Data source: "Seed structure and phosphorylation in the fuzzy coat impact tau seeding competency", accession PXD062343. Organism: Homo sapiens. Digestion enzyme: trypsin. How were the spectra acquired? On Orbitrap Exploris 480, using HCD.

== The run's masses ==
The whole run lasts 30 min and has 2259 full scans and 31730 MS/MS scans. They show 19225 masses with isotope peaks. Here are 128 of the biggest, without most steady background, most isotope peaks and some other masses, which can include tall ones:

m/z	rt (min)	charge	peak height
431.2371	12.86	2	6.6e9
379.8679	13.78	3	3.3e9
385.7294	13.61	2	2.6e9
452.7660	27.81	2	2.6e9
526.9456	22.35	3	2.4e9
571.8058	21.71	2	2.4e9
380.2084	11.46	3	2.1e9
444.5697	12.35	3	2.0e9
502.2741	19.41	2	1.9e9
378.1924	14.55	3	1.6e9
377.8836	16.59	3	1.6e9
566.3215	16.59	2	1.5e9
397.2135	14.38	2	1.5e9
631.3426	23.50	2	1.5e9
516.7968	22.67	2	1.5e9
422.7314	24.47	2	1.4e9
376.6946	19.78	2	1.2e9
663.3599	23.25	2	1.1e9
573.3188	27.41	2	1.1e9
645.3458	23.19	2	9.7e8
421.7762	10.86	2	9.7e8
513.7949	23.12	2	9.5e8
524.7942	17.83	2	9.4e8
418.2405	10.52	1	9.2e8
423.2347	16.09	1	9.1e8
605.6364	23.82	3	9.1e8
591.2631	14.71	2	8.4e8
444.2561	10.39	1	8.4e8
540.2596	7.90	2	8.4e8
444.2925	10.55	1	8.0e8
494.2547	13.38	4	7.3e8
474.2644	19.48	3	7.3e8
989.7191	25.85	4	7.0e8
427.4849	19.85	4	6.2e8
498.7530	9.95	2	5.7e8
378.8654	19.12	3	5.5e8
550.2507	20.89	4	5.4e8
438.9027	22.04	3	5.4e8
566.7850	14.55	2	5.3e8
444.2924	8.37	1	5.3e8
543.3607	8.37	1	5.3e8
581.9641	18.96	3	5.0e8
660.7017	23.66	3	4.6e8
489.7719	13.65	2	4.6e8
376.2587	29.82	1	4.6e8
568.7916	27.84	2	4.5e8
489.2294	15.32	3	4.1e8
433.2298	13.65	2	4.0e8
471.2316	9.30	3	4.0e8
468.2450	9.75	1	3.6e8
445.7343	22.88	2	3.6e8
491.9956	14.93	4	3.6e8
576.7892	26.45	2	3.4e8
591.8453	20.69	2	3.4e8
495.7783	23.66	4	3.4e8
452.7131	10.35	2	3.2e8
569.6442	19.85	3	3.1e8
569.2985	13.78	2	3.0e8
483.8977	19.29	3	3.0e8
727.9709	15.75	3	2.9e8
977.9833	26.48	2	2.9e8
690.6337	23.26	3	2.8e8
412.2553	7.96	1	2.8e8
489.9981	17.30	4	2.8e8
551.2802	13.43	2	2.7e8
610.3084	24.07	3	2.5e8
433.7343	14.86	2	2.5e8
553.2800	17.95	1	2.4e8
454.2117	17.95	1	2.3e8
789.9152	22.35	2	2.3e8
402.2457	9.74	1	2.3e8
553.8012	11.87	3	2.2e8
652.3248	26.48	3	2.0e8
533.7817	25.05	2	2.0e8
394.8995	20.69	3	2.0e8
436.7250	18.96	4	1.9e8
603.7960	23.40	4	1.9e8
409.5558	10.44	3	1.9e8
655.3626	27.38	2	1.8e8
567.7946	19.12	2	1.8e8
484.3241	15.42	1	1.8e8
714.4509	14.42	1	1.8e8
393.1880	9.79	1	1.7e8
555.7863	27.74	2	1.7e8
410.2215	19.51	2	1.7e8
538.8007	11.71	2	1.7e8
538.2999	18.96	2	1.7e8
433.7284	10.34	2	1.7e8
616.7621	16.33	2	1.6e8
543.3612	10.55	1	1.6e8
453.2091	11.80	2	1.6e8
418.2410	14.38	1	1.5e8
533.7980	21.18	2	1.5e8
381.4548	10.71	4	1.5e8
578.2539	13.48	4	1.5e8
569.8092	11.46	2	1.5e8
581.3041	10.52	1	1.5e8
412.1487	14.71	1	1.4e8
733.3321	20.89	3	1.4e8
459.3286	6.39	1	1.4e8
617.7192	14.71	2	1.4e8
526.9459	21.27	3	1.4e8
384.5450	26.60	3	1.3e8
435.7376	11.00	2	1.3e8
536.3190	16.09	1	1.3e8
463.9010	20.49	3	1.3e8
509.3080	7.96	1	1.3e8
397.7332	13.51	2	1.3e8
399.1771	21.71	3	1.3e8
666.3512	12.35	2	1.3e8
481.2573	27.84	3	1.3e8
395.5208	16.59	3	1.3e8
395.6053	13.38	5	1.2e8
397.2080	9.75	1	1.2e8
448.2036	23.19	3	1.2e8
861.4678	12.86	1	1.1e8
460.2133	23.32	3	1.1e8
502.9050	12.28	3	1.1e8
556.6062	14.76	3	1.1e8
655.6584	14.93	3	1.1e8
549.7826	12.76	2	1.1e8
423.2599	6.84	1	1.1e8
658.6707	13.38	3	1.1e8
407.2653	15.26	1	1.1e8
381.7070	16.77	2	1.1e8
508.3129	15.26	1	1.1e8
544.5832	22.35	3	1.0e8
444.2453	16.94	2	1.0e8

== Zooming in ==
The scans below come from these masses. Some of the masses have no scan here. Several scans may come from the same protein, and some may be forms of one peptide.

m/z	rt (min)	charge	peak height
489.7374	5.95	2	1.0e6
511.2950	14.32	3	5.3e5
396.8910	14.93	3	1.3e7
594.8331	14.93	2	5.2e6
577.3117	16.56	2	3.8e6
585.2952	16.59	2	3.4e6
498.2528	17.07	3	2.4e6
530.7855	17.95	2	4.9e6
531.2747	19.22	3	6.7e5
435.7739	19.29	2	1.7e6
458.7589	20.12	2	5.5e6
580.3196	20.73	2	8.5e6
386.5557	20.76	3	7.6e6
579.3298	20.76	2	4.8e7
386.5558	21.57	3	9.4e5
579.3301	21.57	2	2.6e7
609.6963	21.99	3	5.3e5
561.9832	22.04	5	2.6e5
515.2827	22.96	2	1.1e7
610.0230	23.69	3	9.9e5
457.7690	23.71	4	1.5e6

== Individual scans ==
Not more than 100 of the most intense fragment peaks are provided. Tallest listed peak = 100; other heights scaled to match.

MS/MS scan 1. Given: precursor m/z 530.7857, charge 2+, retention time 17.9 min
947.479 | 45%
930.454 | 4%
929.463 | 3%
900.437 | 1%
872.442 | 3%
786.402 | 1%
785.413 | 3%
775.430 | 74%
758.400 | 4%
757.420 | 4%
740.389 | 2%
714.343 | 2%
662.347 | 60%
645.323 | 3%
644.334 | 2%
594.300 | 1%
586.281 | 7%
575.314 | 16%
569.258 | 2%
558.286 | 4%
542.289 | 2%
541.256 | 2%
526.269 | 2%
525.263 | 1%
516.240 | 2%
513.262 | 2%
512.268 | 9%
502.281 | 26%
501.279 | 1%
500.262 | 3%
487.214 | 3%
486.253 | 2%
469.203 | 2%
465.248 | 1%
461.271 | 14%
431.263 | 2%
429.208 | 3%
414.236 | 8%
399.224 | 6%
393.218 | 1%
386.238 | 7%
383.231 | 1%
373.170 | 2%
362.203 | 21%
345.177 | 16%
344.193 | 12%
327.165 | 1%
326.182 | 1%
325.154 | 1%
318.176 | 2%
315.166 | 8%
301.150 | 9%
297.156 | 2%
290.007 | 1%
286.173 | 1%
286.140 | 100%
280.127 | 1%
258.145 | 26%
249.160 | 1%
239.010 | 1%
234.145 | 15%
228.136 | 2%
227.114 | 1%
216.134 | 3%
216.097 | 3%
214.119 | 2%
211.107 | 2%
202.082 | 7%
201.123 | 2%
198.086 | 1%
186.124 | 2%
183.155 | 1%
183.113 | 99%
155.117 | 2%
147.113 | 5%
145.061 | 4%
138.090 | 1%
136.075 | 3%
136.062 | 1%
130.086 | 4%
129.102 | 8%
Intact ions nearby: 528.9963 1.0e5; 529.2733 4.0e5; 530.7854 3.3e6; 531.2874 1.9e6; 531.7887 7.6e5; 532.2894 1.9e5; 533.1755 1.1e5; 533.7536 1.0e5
Assignments: y1 = 147.113, y2 = 234.145, y3 = 362.203, y4 = 461.271, y5 = 575.314, y6 = 662.347, y7 = 775.430, y8 = 947.479, b2 = 286.140, b3 = 399.224, b4 = 486.253, y1-H2O = 129.102, y1-NH3 = 130.086, y2-H2O = 216.134, y3-H2O = 344.193, y3-NH3 = 345.177, y5-NH3 = 558.286, y6-H2O = 644.334, y6-NH3 = 645.323, y7-H2O = 757.420, y7-NH3 = 758.400, y8-H2O = 929.463, y8-NH3 = 930.454, a2 = 258.145, internal-LS-H2O = 183.113, internal-NV-CO = 186.124, internal-QS-H2O = 198.086, internal-LS = 201.123, internal-SN = 202.082, internal-NV = 214.119, internal-QS = 216.097, internal-VQ = 228.136, internal-LSN-H2O = 297.156, internal-SNV = 301.150, internal-LSN = 315.166, internal-D[+57.0215]LS = 373.170, internal-LSNV = 414.236, internal-SNVQ = 429.208, internal-D[+57.0215]LSN = 487.214
Proposed sequence: LD[+57.0215]LSNVQSK
Confidence: 90%
From: Microtubule-associated protein tau (MAPT, P10636)

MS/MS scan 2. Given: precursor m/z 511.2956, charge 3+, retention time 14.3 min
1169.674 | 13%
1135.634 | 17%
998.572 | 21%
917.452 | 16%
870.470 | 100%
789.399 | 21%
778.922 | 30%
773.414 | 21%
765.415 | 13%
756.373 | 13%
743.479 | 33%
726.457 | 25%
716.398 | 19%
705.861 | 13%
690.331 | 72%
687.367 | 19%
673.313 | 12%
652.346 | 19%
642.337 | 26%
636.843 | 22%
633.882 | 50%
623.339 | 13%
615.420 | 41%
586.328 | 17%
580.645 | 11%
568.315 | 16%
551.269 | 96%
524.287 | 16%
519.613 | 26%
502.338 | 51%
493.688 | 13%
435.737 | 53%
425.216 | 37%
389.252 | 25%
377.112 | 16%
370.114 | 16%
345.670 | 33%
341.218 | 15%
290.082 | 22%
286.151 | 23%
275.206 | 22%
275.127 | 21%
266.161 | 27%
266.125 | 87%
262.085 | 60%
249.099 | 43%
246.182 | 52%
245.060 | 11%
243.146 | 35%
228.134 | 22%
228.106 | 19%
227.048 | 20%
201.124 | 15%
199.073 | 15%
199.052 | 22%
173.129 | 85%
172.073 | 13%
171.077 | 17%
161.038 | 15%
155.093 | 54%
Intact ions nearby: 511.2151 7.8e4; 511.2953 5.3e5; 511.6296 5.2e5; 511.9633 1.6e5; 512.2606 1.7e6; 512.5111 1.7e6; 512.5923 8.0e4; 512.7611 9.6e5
Assignments: y2 = 275.206, y3 = 389.252, y4 = 502.338, y5 = 615.420, y6 = 743.479, y12^2 = 633.882, b2 = 266.125, b7 = 690.331, b7^2 = 345.670, b8 = 789.399, b9 = 917.452, y6-NH3 = 726.457, b2-NH3 = 249.099, b7-NH3 = 673.313, internal-GGG = 172.073, internal-VQI = 341.218, internal-PGGGK[+27.9949] = 425.216, internal-PGGGK[+27.9949]V = 524.287
Proposed sequence: HQPGGGK[+27.9949]VQIINKK
Confidence: 90%
From: Microtubule-associated protein tau (MAPT, P10636)

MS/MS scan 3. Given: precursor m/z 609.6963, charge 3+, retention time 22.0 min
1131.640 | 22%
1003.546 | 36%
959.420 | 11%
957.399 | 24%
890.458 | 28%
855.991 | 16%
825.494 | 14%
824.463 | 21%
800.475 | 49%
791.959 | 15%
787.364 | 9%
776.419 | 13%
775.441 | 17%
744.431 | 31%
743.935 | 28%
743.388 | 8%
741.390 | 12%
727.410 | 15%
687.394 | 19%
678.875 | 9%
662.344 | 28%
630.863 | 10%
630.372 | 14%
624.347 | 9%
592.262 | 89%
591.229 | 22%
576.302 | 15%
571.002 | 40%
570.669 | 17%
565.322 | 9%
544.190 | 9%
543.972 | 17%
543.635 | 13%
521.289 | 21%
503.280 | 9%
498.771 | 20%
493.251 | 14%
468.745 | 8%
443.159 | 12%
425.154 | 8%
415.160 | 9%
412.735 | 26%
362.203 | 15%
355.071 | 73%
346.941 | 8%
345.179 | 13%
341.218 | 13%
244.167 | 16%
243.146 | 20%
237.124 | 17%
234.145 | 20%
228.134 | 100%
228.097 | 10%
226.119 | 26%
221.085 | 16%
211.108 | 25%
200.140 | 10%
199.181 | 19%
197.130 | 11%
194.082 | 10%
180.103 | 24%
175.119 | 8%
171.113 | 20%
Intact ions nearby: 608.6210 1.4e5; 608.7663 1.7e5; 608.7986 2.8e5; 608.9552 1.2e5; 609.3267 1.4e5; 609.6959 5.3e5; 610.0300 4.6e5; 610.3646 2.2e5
Compared with scan 1, this peptide measures about 766.51 Da heavier. Shared peaks include that scan's y2, y3, y6 and y7.
Assignments: y2 = 234.145, y3 = 362.203, y6 = 662.344, y7 = 775.441, y8 = 890.458, y9 = 1003.546, y10 = 1131.640, y11^2 = 630.372, y12^2 = 687.394, y13^2 = 743.935, y14^2 = 800.475, b2 = 228.134, b3 = 341.218, y3-NH3 = 345.179, y12-NH3^2 = 678.875, y14-NH3^2 = 791.959, y15-NH3^2 = 855.991, b2-NH3 = 211.108, a2 = 200.140, y13^2+i = 744.431
Proposed sequence: VQIINKKLDLSNVQSK
Confidence: 99%
From: Microtubule-associated protein tau (MAPT, P10636)

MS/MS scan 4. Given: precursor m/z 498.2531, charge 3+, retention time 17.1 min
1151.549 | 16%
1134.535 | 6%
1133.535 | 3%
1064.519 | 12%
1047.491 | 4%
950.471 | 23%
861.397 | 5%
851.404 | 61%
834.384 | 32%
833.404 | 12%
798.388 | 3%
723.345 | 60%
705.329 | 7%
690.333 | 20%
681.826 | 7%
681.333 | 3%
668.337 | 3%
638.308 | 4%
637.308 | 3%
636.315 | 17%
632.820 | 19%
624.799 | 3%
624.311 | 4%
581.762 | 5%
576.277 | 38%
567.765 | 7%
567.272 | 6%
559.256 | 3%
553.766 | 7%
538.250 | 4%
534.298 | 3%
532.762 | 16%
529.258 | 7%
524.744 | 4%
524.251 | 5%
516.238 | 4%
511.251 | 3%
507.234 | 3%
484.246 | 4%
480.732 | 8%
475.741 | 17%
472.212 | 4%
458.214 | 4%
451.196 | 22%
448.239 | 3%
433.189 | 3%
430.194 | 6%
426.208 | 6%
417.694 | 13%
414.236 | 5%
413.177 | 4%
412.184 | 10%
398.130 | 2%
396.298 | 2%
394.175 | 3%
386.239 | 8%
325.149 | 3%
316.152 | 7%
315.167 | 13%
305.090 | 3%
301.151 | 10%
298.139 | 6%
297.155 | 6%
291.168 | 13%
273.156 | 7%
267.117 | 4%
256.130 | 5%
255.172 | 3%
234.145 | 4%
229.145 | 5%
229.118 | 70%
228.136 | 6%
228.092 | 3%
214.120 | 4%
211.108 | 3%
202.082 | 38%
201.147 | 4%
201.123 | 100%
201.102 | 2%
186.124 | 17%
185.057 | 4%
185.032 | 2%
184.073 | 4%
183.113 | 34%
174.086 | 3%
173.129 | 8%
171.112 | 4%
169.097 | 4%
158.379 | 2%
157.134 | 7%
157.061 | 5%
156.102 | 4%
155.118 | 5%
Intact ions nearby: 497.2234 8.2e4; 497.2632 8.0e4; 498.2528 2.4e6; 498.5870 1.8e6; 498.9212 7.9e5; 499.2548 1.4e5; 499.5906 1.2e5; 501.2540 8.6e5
Assignments: y2 = 234.145, y3 = 291.168, y4 = 451.196, y5 = 636.315, y6 = 723.345, y7 = 851.404, y7^2 = 426.208, y8 = 950.471, y8^2 = 475.741, y9 = 1064.519, y9^2 = 532.762, y10 = 1151.549, y10^2 = 576.277, y11^2 = 632.820, y12^2 = 690.333, b2 = 229.118, y3-H2O = 273.156, y4-H2O = 433.189, y6-H2O = 705.329, y7-NH3 = 834.384, y7-NH3^2 = 417.694, y9-NH3 = 1047.491, y9-NH3^2 = 524.251, y10-H2O = 1133.535, y10-H2O^2 = 567.272, y10-NH3^2 = 567.765, y11-NH3^2 = 624.311, y12-H2O^2 = 681.333, y12-NH3^2 = 681.826, b2-H2O = 211.108, a2 = 201.123, internal-SN-CO = 174.086, internal-SN-H2O = 184.073, internal-NV-CO = 186.124, internal-SN = 202.082, internal-NV = 214.120, internal-VQ = 228.136, internal-LSN-H2O = 297.155, internal-DLS-H2O = 298.139, internal-SNV = 301.151, internal-C[+57.0215]GS = 305.090, internal-LSN = 315.167, internal-DLS = 316.152, internal-LSNV = 414.236, internal-DLSN = 430.194
Proposed sequence: LDLSNVQSK[+57.0215]C[+57.0215]GSK
Confidence: 90%
From: Microtubule-associated protein tau (MAPT, P10636)

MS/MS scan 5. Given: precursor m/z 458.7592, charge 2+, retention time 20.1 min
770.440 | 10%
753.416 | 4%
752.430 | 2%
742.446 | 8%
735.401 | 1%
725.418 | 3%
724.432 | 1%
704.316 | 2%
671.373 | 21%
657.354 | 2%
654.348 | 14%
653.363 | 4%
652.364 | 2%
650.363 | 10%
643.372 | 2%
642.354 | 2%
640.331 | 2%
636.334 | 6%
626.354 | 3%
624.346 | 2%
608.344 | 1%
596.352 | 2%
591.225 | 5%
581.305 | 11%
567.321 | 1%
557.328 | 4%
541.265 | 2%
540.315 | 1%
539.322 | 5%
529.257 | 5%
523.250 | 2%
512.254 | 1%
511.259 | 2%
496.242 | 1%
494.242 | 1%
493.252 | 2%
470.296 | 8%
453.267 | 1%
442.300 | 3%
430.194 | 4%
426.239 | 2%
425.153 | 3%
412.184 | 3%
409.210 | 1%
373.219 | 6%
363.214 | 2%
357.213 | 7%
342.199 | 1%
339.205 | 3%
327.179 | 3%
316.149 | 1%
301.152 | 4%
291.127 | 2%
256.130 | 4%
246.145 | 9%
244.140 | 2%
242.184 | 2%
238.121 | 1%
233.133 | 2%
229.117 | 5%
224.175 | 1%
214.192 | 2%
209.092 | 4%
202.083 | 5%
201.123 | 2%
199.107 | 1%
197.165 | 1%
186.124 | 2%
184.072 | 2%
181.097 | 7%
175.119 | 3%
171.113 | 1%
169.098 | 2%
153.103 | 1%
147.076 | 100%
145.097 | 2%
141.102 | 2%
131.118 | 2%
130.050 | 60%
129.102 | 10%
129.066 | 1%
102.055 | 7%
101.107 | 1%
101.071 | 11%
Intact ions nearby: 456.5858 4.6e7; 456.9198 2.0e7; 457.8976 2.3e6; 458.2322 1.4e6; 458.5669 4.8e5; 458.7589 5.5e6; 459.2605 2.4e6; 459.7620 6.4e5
Assignments: y1 = 147.076, y2 = 246.145, b2 = 242.184, b3 = 357.213, b4 = 470.296, b5 = 557.328, b6 = 671.373, b7 = 770.440, y1-H2O = 129.066, y1-NH3 = 130.050, y2-NH3 = 229.117, y4-NH3 = 430.194, b2-H2O = 224.175, b3-H2O = 339.205, b4-NH3 = 453.267, b5-H2O = 539.322, b6-H2O = 653.363, b6-NH3 = 654.348, b7-H2O = 752.430, b7-NH3 = 753.416, a1 = 101.107, a2 = 214.192, a4 = 442.300, a6 = 643.372, a7 = 742.446, internal-SN-H2O = 184.072, internal-LS = 201.123, internal-SN = 202.083, internal-SNV = 301.152, internal-DLS = 316.149, internal-LDL = 342.199, immonium Q = 101.071
Proposed sequence: KLDLSNVQ
Confidence: 99%
From: Microtubule-associated protein tau (MAPT, P10636)

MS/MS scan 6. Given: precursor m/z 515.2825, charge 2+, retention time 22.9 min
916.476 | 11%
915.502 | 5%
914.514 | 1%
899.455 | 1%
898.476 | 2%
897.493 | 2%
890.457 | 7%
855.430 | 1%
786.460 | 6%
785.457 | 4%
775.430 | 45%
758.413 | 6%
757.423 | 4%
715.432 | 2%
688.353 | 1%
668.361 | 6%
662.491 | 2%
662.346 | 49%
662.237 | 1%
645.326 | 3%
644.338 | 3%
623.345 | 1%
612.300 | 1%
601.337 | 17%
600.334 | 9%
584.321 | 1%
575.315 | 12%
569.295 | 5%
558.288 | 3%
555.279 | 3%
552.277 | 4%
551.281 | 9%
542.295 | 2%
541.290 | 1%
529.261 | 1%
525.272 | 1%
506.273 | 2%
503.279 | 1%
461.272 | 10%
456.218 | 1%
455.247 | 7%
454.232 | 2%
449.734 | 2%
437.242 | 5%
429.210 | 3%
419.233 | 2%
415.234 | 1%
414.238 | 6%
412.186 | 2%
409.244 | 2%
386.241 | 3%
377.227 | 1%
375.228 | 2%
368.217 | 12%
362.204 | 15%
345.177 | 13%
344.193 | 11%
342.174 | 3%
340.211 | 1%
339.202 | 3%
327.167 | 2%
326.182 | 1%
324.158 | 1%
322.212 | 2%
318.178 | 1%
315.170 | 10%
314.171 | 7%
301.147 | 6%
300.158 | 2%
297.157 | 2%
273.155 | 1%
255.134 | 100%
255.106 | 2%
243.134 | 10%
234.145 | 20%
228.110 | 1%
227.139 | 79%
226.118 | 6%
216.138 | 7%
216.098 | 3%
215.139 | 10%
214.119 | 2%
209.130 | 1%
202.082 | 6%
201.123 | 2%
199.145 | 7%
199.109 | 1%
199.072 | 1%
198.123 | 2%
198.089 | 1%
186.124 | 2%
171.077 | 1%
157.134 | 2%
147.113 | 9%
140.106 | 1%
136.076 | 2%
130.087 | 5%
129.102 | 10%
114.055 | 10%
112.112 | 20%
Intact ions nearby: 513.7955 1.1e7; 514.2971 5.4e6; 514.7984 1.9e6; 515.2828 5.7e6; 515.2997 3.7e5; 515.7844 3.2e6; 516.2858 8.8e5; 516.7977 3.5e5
Relative to scan 1, this peptide measures about 31.01 Da lighter. Shared peaks include scan 1's y1, y2, y3, y4, y5, y6 and y7. Moved by the same mass: scan 1's b2 to 255.134, b3 to 368.217, b4 to 455.247.
Assignments: y1 = 147.113, y2 = 234.145, y3 = 362.204, y4 = 461.272, y5 = 575.315, y6 = 662.346, y7 = 775.430, y8 = 890.457, b1 = 140.106, b2 = 255.134, b3 = 368.217, b4 = 455.247, b5 = 569.295, b6 = 668.361, y1-H2O = 129.102, y1-NH3 = 130.087, y3-H2O = 344.193, y3-NH3 = 345.177, y5-NH3 = 558.288, y6-H2O = 644.338, y6-NH3 = 645.326, y7-H2O = 757.423, b4-H2O = 437.242, b5-H2O = 551.281, a1 = 112.112, a2 = 227.139, parent-H2O^2 = 506.273, internal-NV-CO = 186.124, internal-QS-H2O = 198.089, internal-LS = 201.123, internal-SN = 202.082, internal-NV = 214.119, internal-QS = 216.098, internal-NVQ = 342.174, internal-SNVQ = 429.210
Proposed sequence: [+26.0157]-LDLSNVQSK
Confidence: 90%
From: Microtubule-associated protein tau (MAPT, P10636)

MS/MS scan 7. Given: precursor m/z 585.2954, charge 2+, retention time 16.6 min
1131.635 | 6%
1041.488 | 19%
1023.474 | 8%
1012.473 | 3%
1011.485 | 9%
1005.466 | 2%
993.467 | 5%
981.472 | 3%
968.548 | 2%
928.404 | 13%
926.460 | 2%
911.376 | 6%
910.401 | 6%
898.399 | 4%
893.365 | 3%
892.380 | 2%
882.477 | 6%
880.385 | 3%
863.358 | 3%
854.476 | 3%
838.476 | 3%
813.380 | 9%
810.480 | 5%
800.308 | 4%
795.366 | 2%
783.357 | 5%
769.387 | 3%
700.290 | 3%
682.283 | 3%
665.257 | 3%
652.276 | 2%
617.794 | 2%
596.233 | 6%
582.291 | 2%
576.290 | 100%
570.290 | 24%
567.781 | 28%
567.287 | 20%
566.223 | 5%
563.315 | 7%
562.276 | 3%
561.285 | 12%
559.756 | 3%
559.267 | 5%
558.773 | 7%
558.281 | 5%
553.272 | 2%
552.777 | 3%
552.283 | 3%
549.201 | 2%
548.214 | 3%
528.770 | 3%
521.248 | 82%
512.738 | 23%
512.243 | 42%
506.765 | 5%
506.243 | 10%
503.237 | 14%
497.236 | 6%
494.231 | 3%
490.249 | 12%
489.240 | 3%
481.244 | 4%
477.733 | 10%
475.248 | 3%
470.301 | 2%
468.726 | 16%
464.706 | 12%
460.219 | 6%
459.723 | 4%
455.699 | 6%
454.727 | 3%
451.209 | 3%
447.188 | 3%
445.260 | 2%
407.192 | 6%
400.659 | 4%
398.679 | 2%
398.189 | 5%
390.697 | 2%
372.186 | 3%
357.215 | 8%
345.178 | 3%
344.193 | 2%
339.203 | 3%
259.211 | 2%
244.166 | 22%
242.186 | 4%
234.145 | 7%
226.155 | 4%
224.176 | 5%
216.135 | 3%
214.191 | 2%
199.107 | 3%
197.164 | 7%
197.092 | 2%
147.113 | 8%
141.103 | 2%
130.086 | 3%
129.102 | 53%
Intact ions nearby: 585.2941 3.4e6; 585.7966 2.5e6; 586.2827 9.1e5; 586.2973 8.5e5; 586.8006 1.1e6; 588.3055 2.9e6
Assignments: none made
Proposed sequence: unknown

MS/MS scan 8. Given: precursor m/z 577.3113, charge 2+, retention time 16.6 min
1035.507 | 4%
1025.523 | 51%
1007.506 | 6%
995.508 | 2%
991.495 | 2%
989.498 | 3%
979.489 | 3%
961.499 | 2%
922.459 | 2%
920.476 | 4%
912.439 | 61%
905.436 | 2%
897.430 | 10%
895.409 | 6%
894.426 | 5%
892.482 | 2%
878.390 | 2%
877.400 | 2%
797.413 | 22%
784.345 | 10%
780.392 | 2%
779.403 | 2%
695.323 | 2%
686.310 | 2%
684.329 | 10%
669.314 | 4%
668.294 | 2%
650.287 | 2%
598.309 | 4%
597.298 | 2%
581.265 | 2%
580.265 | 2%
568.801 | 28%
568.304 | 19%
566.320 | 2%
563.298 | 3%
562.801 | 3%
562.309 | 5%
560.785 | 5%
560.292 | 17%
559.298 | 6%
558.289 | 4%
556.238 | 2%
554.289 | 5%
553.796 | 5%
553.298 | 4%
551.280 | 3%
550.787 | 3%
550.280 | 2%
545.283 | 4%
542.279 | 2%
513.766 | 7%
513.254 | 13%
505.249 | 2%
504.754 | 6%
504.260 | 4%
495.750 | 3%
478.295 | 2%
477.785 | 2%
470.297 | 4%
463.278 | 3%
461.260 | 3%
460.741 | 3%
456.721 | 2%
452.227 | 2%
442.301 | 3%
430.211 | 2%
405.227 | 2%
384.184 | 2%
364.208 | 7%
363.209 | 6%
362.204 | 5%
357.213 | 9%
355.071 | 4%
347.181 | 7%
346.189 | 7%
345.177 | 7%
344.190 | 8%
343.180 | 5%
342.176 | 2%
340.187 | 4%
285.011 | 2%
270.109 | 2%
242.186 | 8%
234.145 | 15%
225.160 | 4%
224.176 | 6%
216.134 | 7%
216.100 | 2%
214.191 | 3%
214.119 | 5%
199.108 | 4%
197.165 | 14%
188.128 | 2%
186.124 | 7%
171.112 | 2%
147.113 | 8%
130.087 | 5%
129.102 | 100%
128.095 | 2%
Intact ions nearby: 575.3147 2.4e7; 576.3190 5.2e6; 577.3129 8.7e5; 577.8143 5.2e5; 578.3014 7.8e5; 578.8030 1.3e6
Assignments: none made
Proposed sequence: not identified

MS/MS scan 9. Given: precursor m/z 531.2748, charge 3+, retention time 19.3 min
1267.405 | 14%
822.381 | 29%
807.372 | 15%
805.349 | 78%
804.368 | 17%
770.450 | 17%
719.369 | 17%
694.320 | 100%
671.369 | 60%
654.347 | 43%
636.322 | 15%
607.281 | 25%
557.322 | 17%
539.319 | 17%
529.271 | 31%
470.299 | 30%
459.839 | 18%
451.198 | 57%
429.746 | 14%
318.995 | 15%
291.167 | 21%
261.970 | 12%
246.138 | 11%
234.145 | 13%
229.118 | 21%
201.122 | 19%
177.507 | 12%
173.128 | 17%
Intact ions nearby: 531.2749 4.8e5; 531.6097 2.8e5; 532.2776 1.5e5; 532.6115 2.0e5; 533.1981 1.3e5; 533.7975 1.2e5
Relative to scan 4, the neutral mass is about 99.07 Da heavier. Shared peaks include scan 4's y2, y3 and y4.
Assignments: y2 = 234.145, y3 = 291.167, y4 = 451.198, y5 = 607.281, y6 = 694.320, y7 = 822.381, b4 = 470.299, b5 = 557.322, b6 = 671.369, b7 = 770.450, y7-H2O = 804.368, y7-NH3 = 805.349, b5-H2O = 539.319, b6-NH3 = 654.347, internal-LS-CO = 173.128, internal-LS = 201.122, internal-LD = 229.118
Proposed sequence: KLDLSNVQSK[+27.9949]C[+57.0215]GSK
Confidence: 90%
From: Microtubule-associated protein tau (MAPT, P10636)

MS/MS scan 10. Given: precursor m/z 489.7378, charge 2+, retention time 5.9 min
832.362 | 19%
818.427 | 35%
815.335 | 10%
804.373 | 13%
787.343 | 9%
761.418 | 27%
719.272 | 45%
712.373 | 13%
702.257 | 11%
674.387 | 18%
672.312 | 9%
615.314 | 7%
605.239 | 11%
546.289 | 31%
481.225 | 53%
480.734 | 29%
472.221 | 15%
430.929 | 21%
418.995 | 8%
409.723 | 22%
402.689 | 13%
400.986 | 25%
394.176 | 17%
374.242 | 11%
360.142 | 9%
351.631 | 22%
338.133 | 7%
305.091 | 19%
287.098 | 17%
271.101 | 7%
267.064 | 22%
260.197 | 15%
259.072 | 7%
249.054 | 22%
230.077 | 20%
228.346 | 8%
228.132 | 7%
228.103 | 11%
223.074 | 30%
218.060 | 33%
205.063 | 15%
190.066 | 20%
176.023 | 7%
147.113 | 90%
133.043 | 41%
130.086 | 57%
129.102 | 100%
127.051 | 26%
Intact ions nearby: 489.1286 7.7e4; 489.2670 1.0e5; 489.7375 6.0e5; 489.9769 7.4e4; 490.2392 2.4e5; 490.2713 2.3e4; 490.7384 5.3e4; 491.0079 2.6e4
Assignments: y1 = 147.113, y2 = 260.197, y3 = 374.242, y4 = 546.289, y5 = 674.387, y6 = 761.418, y7 = 818.427, y7^2 = 409.723, b2 = 218.060, b3 = 305.091, b5 = 605.239, b6 = 719.272, b6^2 = 360.142, b7 = 832.362, y1-H2O = 129.102, y1-NH3 = 130.086, b6-NH3 = 702.257, b6-NH3^2 = 351.631, b7-NH3 = 815.335, a1 = 133.043, a2 = 190.066, a7 = 804.373, parent-H2O^2 = 480.734, parent-NH3^2 = 481.225, internal-D[+57.0215]N = 287.098
Proposed sequence: C[+57.0215]GSKD[+57.0215]NIK
Confidence: 70%
Alternatives: something unlisted (30%)
From: Microtubule-associated protein tau (MAPT, P10636) (or a close relative), if the peptide is right

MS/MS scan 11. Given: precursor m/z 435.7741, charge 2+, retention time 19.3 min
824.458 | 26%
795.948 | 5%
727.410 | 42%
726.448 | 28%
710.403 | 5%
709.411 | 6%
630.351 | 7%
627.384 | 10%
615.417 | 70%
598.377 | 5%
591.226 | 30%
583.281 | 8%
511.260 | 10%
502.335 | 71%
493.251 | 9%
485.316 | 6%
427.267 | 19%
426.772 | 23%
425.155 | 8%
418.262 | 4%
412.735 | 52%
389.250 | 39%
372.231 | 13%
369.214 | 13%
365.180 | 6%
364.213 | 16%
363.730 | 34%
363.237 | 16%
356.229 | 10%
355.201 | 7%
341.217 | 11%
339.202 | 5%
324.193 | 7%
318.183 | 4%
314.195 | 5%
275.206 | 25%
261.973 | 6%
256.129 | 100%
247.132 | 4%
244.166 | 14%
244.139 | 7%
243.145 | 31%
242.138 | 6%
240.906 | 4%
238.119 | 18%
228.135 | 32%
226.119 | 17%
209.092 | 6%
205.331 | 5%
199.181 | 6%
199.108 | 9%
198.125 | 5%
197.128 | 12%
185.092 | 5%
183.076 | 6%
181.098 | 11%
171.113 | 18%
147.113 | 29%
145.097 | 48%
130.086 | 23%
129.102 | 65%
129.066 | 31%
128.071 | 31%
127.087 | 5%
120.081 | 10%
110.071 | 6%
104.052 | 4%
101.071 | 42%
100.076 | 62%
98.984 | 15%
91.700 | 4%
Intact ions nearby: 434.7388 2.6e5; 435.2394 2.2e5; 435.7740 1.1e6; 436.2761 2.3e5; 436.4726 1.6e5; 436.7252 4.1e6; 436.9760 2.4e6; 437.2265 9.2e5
Relative to scan 2, the neutral mass is about 661.33 Da lighter. Shared peaks include that scan's y2, y3, y4 and y5. Moved by the same mass: scan 2's b8 to 128.071 (b1 here).
Assignments: y1 = 147.113, y2 = 275.206, y3 = 389.250, y4 = 502.335, y5 = 615.417, b1 = 128.071, b2 = 256.129, b3 = 369.214, y1-H2O = 129.102, y1-NH3 = 130.086, y6-NH3 = 726.448, y6-NH3^2 = 363.730, b2-H2O = 238.119, a1 = 100.076, a2 = 228.135, a3 = 341.217, parent-H2O^2 = 426.772, internal-NK = 243.145, internal-INK = 356.229, immonium Q = 101.071
Proposed sequence: [+27.9949]-VQIINKK
Confidence: 90%
From: Microtubule-associated protein tau (MAPT, P10636)

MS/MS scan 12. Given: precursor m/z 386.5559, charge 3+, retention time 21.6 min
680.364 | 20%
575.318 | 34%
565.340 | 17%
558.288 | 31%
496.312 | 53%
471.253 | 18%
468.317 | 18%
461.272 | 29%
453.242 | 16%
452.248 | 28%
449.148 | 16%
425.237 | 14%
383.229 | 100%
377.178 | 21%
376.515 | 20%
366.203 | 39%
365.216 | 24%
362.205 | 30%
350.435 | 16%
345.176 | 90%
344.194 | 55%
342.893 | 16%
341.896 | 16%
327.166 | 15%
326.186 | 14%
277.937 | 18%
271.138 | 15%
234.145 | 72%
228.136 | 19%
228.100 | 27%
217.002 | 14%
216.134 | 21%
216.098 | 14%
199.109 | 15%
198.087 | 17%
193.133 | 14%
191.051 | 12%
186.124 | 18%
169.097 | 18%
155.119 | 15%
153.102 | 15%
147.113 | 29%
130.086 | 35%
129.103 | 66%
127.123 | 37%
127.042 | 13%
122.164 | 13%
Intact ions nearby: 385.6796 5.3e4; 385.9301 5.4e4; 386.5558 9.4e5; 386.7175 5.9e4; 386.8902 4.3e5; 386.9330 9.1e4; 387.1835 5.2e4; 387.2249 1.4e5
Relative to scan 6, the neutral mass is about 128.10 Da heavier. The peaks in common include that scan's y1, y2, y3, y4 and y5. Moved by the same mass: that scan's b2 to 383.229 (b3 here), b3 to 496.312 (b4 here).
Assignments: y1 = 147.113, y2 = 234.145, y3 = 362.205, y4 = 461.272, y5 = 575.318, b1 = 155.119, b3 = 383.229, b4 = 496.312, y1-H2O = 129.103, y1-NH3 = 130.086, y2-H2O = 216.134, y3-H2O = 344.194, y3-NH3 = 345.176, y5-NH3 = 558.288, b3-H2O = 365.216, b3-NH3 = 366.203, b5-H2O = 565.340, b6-NH3 = 680.364, a1 = 127.123, a4 = 468.317, internal-QS-H2O = 198.087, internal-QS = 216.098, internal-VQ = 228.136
Proposed sequence: [+26.0157]-KLDLSNVQSK
Confidence: 90%
From: Microtubule-associated protein tau (MAPT, P10636)

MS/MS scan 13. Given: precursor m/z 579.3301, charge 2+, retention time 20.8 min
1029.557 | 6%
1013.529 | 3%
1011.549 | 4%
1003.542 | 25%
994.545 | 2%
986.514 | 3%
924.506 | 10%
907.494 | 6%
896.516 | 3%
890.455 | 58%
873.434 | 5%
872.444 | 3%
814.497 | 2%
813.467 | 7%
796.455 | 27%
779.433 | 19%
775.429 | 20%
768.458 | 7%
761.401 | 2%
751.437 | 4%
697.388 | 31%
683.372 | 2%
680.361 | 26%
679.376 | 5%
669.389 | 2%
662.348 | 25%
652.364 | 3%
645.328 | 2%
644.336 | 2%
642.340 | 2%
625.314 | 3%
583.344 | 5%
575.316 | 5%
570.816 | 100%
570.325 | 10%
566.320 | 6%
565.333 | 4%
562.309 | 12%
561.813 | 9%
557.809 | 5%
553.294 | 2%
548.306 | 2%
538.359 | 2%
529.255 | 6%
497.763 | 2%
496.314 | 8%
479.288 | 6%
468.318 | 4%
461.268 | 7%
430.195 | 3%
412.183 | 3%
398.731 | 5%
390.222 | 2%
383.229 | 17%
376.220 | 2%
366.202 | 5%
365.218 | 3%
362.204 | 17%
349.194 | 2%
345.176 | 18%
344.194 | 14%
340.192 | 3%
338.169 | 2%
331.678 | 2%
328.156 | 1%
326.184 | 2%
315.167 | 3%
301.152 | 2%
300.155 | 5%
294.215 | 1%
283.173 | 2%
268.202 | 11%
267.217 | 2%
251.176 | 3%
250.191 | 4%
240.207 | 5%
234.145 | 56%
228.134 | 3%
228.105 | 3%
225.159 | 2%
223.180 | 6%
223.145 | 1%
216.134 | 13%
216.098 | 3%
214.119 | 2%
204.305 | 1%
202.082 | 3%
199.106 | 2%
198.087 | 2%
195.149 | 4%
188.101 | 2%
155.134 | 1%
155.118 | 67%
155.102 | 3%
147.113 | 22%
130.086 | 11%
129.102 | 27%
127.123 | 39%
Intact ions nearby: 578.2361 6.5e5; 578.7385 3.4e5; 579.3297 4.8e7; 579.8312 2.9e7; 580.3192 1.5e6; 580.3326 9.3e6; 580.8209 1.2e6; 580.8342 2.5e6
The same neutral mass as scan 12, in a different charge state. Recurring here: scan 12's b1, b3, b4, y1, y2, y3, y4 and y5.
Assignments: y1 = 147.113, y2 = 234.145, y3 = 362.204, y4 = 461.268, y5 = 575.316, y6 = 662.348, y6^2 = 331.678, y7 = 775.429, y8 = 890.455, y9 = 1003.542, b1 = 155.118, b2 = 268.202, b3 = 383.229, b4 = 496.314, b5 = 583.344, b6 = 697.388, b6^2 = 349.194, b7 = 796.455, b7^2 = 398.731, b8 = 924.506, b9 = 1011.549, y1-H2O = 129.102, y1-NH3 = 130.086, y2-H2O = 216.134, y3-H2O = 344.194, y3-NH3 = 345.176, y6-H2O = 644.336, y8-H2O = 872.444, y8-NH3 = 873.434, y9-NH3 = 986.514, b2-H2O = 250.191, b2-NH3 = 251.176, b3-H2O = 365.218, b3-NH3 = 366.202, b4-NH3 = 479.288, b5-H2O = 565.333, b5-NH3 = 566.320, b5-H2O^2 = 283.173, b6-H2O = 679.376, b6-NH3 = 680.361, b6-H2O^2 = 340.192, b7-NH3 = 779.433, b7-NH3^2 = 390.222, b8-NH3 = 907.494, b9-NH3^2 = 497.763, a1 = 127.123, a2 = 240.207, a4 = 468.318, a6 = 669.389, a7 = 768.458, a8 = 896.516, parent-H2O^2 = 570.325, parent-NH3^2 = 570.816, internal-QS-CO = 188.101, internal-QS-H2O = 198.087, internal-SN = 202.082, internal-NV = 214.119, internal-QS = 216.098, internal-VQ = 228.134, internal-SNV = 301.152, internal-LSN = 315.167, internal-DLSN = 430.195
Proposed sequence: [+26.0157]-KLDLSNVQSK
Confidence: 90%
From: Microtubule-associated protein tau (MAPT, P10636)

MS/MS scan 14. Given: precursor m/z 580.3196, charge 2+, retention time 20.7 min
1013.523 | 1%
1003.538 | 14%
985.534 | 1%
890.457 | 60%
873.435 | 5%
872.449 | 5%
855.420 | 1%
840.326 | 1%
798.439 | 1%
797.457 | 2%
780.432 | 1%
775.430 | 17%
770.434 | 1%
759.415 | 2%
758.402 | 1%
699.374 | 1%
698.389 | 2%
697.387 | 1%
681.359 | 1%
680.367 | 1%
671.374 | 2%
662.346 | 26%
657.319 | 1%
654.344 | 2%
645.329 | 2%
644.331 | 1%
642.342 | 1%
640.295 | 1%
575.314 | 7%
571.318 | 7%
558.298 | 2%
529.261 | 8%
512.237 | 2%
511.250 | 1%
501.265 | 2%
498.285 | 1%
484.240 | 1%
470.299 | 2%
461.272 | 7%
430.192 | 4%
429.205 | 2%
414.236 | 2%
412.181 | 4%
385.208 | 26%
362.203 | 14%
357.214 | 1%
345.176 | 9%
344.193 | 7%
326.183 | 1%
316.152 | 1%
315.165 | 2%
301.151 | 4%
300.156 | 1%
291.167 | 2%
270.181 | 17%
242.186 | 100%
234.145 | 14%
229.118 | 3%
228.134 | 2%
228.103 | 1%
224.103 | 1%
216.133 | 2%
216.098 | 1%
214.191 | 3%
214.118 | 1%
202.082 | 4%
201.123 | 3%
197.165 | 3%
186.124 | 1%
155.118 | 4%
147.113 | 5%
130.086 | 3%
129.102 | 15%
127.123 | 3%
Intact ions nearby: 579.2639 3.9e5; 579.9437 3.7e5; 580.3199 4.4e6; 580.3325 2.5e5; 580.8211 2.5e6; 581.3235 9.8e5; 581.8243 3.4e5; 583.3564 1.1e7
Compared with scan 12, the neutral mass is about 1.98 Da heavier. Recurring here: that scan's y1, y2, y3, y4 and y5. Moved by the same mass: that scan's b3 to 385.208.
Assignments: y1 = 147.113, y2 = 234.145, y3 = 362.203, y4 = 461.272, y5 = 575.314, y6 = 662.346, y7 = 775.430, y8 = 890.457, y9 = 1003.538, b2 = 270.181, b3 = 385.208, b7 = 798.439, b9 = 1013.523, y1-NH3 = 130.086, y2-H2O = 216.133, y3-H2O = 344.193, y3-NH3 = 345.176, y6-H2O = 644.331, y7-NH3 = 758.402, y8-H2O = 872.449, y8-NH3 = 873.435, y9-H2O = 985.534, b6-H2O = 681.359, b7-H2O = 780.432, a1 = 129.102, a2 = 242.186, a3 = 357.214, parent-H2O^2 = 571.318, internal-NV-CO = 186.124, internal-LS = 201.123, internal-SN = 202.082, internal-NV = 214.118, internal-QS = 216.098, internal-VQ = 228.134, internal-LD = 229.118, internal-SNV = 301.151, internal-LSN = 315.165, internal-DLS = 316.152, internal-LSNV = 414.236, internal-DLSN = 430.192
Proposed sequence: K[+27.9949]LDLSNVQSK
Confidence: 85%
Alternatives: something unlisted (15%)
From: Microtubule-associated protein tau (MAPT, P10636)

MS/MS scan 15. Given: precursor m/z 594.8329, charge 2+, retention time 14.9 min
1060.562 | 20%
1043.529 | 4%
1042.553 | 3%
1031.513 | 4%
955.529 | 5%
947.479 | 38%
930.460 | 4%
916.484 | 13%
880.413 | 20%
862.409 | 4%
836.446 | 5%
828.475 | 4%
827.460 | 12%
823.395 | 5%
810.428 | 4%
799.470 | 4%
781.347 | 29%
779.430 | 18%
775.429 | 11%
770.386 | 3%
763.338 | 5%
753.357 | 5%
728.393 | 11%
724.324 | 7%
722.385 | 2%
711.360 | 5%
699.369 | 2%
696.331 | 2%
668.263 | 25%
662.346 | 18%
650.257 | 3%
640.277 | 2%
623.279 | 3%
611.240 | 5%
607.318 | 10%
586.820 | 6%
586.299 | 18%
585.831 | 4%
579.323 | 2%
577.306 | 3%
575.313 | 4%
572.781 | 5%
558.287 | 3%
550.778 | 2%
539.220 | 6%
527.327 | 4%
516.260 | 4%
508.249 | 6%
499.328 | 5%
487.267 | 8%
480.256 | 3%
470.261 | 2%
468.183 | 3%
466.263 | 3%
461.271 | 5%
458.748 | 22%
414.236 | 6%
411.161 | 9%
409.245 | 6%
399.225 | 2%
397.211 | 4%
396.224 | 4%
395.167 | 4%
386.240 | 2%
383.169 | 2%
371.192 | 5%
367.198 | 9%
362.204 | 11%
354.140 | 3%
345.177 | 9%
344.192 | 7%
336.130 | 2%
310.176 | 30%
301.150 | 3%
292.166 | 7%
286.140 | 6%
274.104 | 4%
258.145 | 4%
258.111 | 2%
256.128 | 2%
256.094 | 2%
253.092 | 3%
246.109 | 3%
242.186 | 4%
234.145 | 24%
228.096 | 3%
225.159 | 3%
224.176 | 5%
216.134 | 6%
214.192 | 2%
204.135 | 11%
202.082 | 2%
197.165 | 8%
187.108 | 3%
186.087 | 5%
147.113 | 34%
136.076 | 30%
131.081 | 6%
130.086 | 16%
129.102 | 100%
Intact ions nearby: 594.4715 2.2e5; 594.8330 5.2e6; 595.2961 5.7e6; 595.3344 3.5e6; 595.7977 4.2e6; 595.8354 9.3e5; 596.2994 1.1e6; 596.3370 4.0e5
Compared with scan 14, this peptide measures about 29.03 Da heavier. The peaks in common include that scan's y1, y2, y3, y4, y5, y6 and y7. Moved by the same mass: scan 14's b3 to 414.236, b7 to 827.460, b9 to 1042.553.
Assignments: y1 = 147.113, y2 = 234.145, y3 = 362.204, y4 = 461.271, y5 = 575.313, y6 = 662.346, y7 = 775.429, y8 = 947.479, y9 = 1060.562, b2 = 242.186, b3 = 414.236, b6 = 728.393, b7 = 827.460, b8 = 955.529, b9 = 1042.553, y1-H2O = 129.102, y1-NH3 = 130.086, y2-H2O = 216.134, y3-H2O = 344.192, y3-NH3 = 345.177, y5-NH3 = 558.287, y8-NH3 = 930.460, y9-NH3 = 1043.529, b2-H2O = 224.176, b2-NH3 = 225.159, b3-H2O = 396.224, b3-NH3 = 397.211, b6-NH3 = 711.360, b7-NH3 = 810.428, a2 = 214.192, a3 = 386.240, a7 = 799.470, parent-H2O^2 = 585.831, internal-SNV = 301.150, internal-LD[+57.0215]L = 399.225
Proposed sequence: KLD[+57.0215]LSNVQSK
Confidence: 90%
From: Microtubule-associated protein tau (MAPT, P10636)

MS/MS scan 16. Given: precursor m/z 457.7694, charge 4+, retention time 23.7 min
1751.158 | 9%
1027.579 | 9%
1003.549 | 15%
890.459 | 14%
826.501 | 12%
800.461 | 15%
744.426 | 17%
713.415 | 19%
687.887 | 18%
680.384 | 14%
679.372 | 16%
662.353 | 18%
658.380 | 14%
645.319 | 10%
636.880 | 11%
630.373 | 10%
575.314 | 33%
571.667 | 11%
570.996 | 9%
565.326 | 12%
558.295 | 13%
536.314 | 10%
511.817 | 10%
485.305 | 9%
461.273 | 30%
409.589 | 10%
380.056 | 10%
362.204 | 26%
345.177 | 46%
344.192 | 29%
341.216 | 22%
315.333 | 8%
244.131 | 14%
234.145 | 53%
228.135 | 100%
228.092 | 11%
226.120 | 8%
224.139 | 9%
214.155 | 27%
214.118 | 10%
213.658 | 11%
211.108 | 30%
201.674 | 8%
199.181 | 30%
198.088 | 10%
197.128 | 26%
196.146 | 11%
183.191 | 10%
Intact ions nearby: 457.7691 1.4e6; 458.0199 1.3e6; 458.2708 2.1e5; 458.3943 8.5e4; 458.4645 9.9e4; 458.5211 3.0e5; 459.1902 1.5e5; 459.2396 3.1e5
Relative to scan 3, the neutral mass is about 0.98 Da heavier. Shared peaks include that scan's b2, b3, y2, y3, y6, y8, y9 and y11^2. Shifted by that mass, divided by the ion's charge: scan 3's y12^2 to 687.887, y13^2 to 744.426.
Assignments: y2 = 234.145, y3 = 362.204, y4 = 461.273, y5 = 575.314, y6 = 662.353, y8 = 890.459, y9 = 1003.549, y11^2 = 630.373, y12^2 = 687.887, y13^2 = 744.426, b2 = 228.135, b3 = 341.216, y3-H2O = 344.192, y3-NH3 = 345.177, y5-NH3 = 558.295, y6-NH3 = 645.319, y12-NH3^2 = 679.372, b2-NH3 = 211.108, internal-NV = 214.118, internal-N[+0.9840]K = 244.131
Proposed sequence: VQIIN[+0.9840]KKLDLSNVQSK
Confidence: 90%
From: Microtubule-associated protein tau (MAPT, P10636)

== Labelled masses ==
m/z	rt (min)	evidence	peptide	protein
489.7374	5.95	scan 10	C[+57.0215]GSKD[+57.0215]NIK (uncertain)	MAPT (or a close relative), if the peptide is right
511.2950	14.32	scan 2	HQPGGGK[+27.9949]VQIINKK	MAPT
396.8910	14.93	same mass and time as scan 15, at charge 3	KLD[+57.0215]LSNVQSK	MAPT
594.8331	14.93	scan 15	KLD[+57.0215]LSNVQSK	MAPT
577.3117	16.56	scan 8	unlabelled	-
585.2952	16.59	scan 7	unlabelled	-
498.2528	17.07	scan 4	LDLSNVQSK[+57.0215]C[+57.0215]GSK	MAPT
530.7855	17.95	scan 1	LD[+57.0215]LSNVQSK	MAPT
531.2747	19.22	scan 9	KLDLSNVQSK[+27.9949]C[+57.0215]GSK	MAPT
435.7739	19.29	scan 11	[+27.9949]-VQIINKK	MAPT
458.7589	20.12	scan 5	KLDLSNVQ	MAPT
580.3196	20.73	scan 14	K[+27.9949]LDLSNVQSK	MAPT
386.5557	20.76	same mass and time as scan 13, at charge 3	[+26.0157]-KLDLSNVQSK	MAPT
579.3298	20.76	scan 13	[+26.0157]-KLDLSNVQSK	MAPT
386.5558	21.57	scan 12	[+26.0157]-KLDLSNVQSK	MAPT
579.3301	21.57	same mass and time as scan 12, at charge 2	[+26.0157]-KLDLSNVQSK	MAPT
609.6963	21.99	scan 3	VQIINKKLDLSNVQSK	MAPT
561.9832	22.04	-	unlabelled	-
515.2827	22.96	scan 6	[+26.0157]-LDLSNVQSK	MAPT
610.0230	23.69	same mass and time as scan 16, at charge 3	VQIIN[+0.9840]KKLDLSNVQSK	MAPT
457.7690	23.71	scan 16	VQIIN[+0.9840]KKLDLSNVQSK	MAPT

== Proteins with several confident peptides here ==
- Scans 1, 2, 3, 4, 5, 6, 9, 11, 12, 13, 14, 15 and 16: 8 peptides of Microtubule-associated protein tau (MAPT, P10636). These scans cover residues 585-611 of its 758 residues. Scan 10 may belong here too.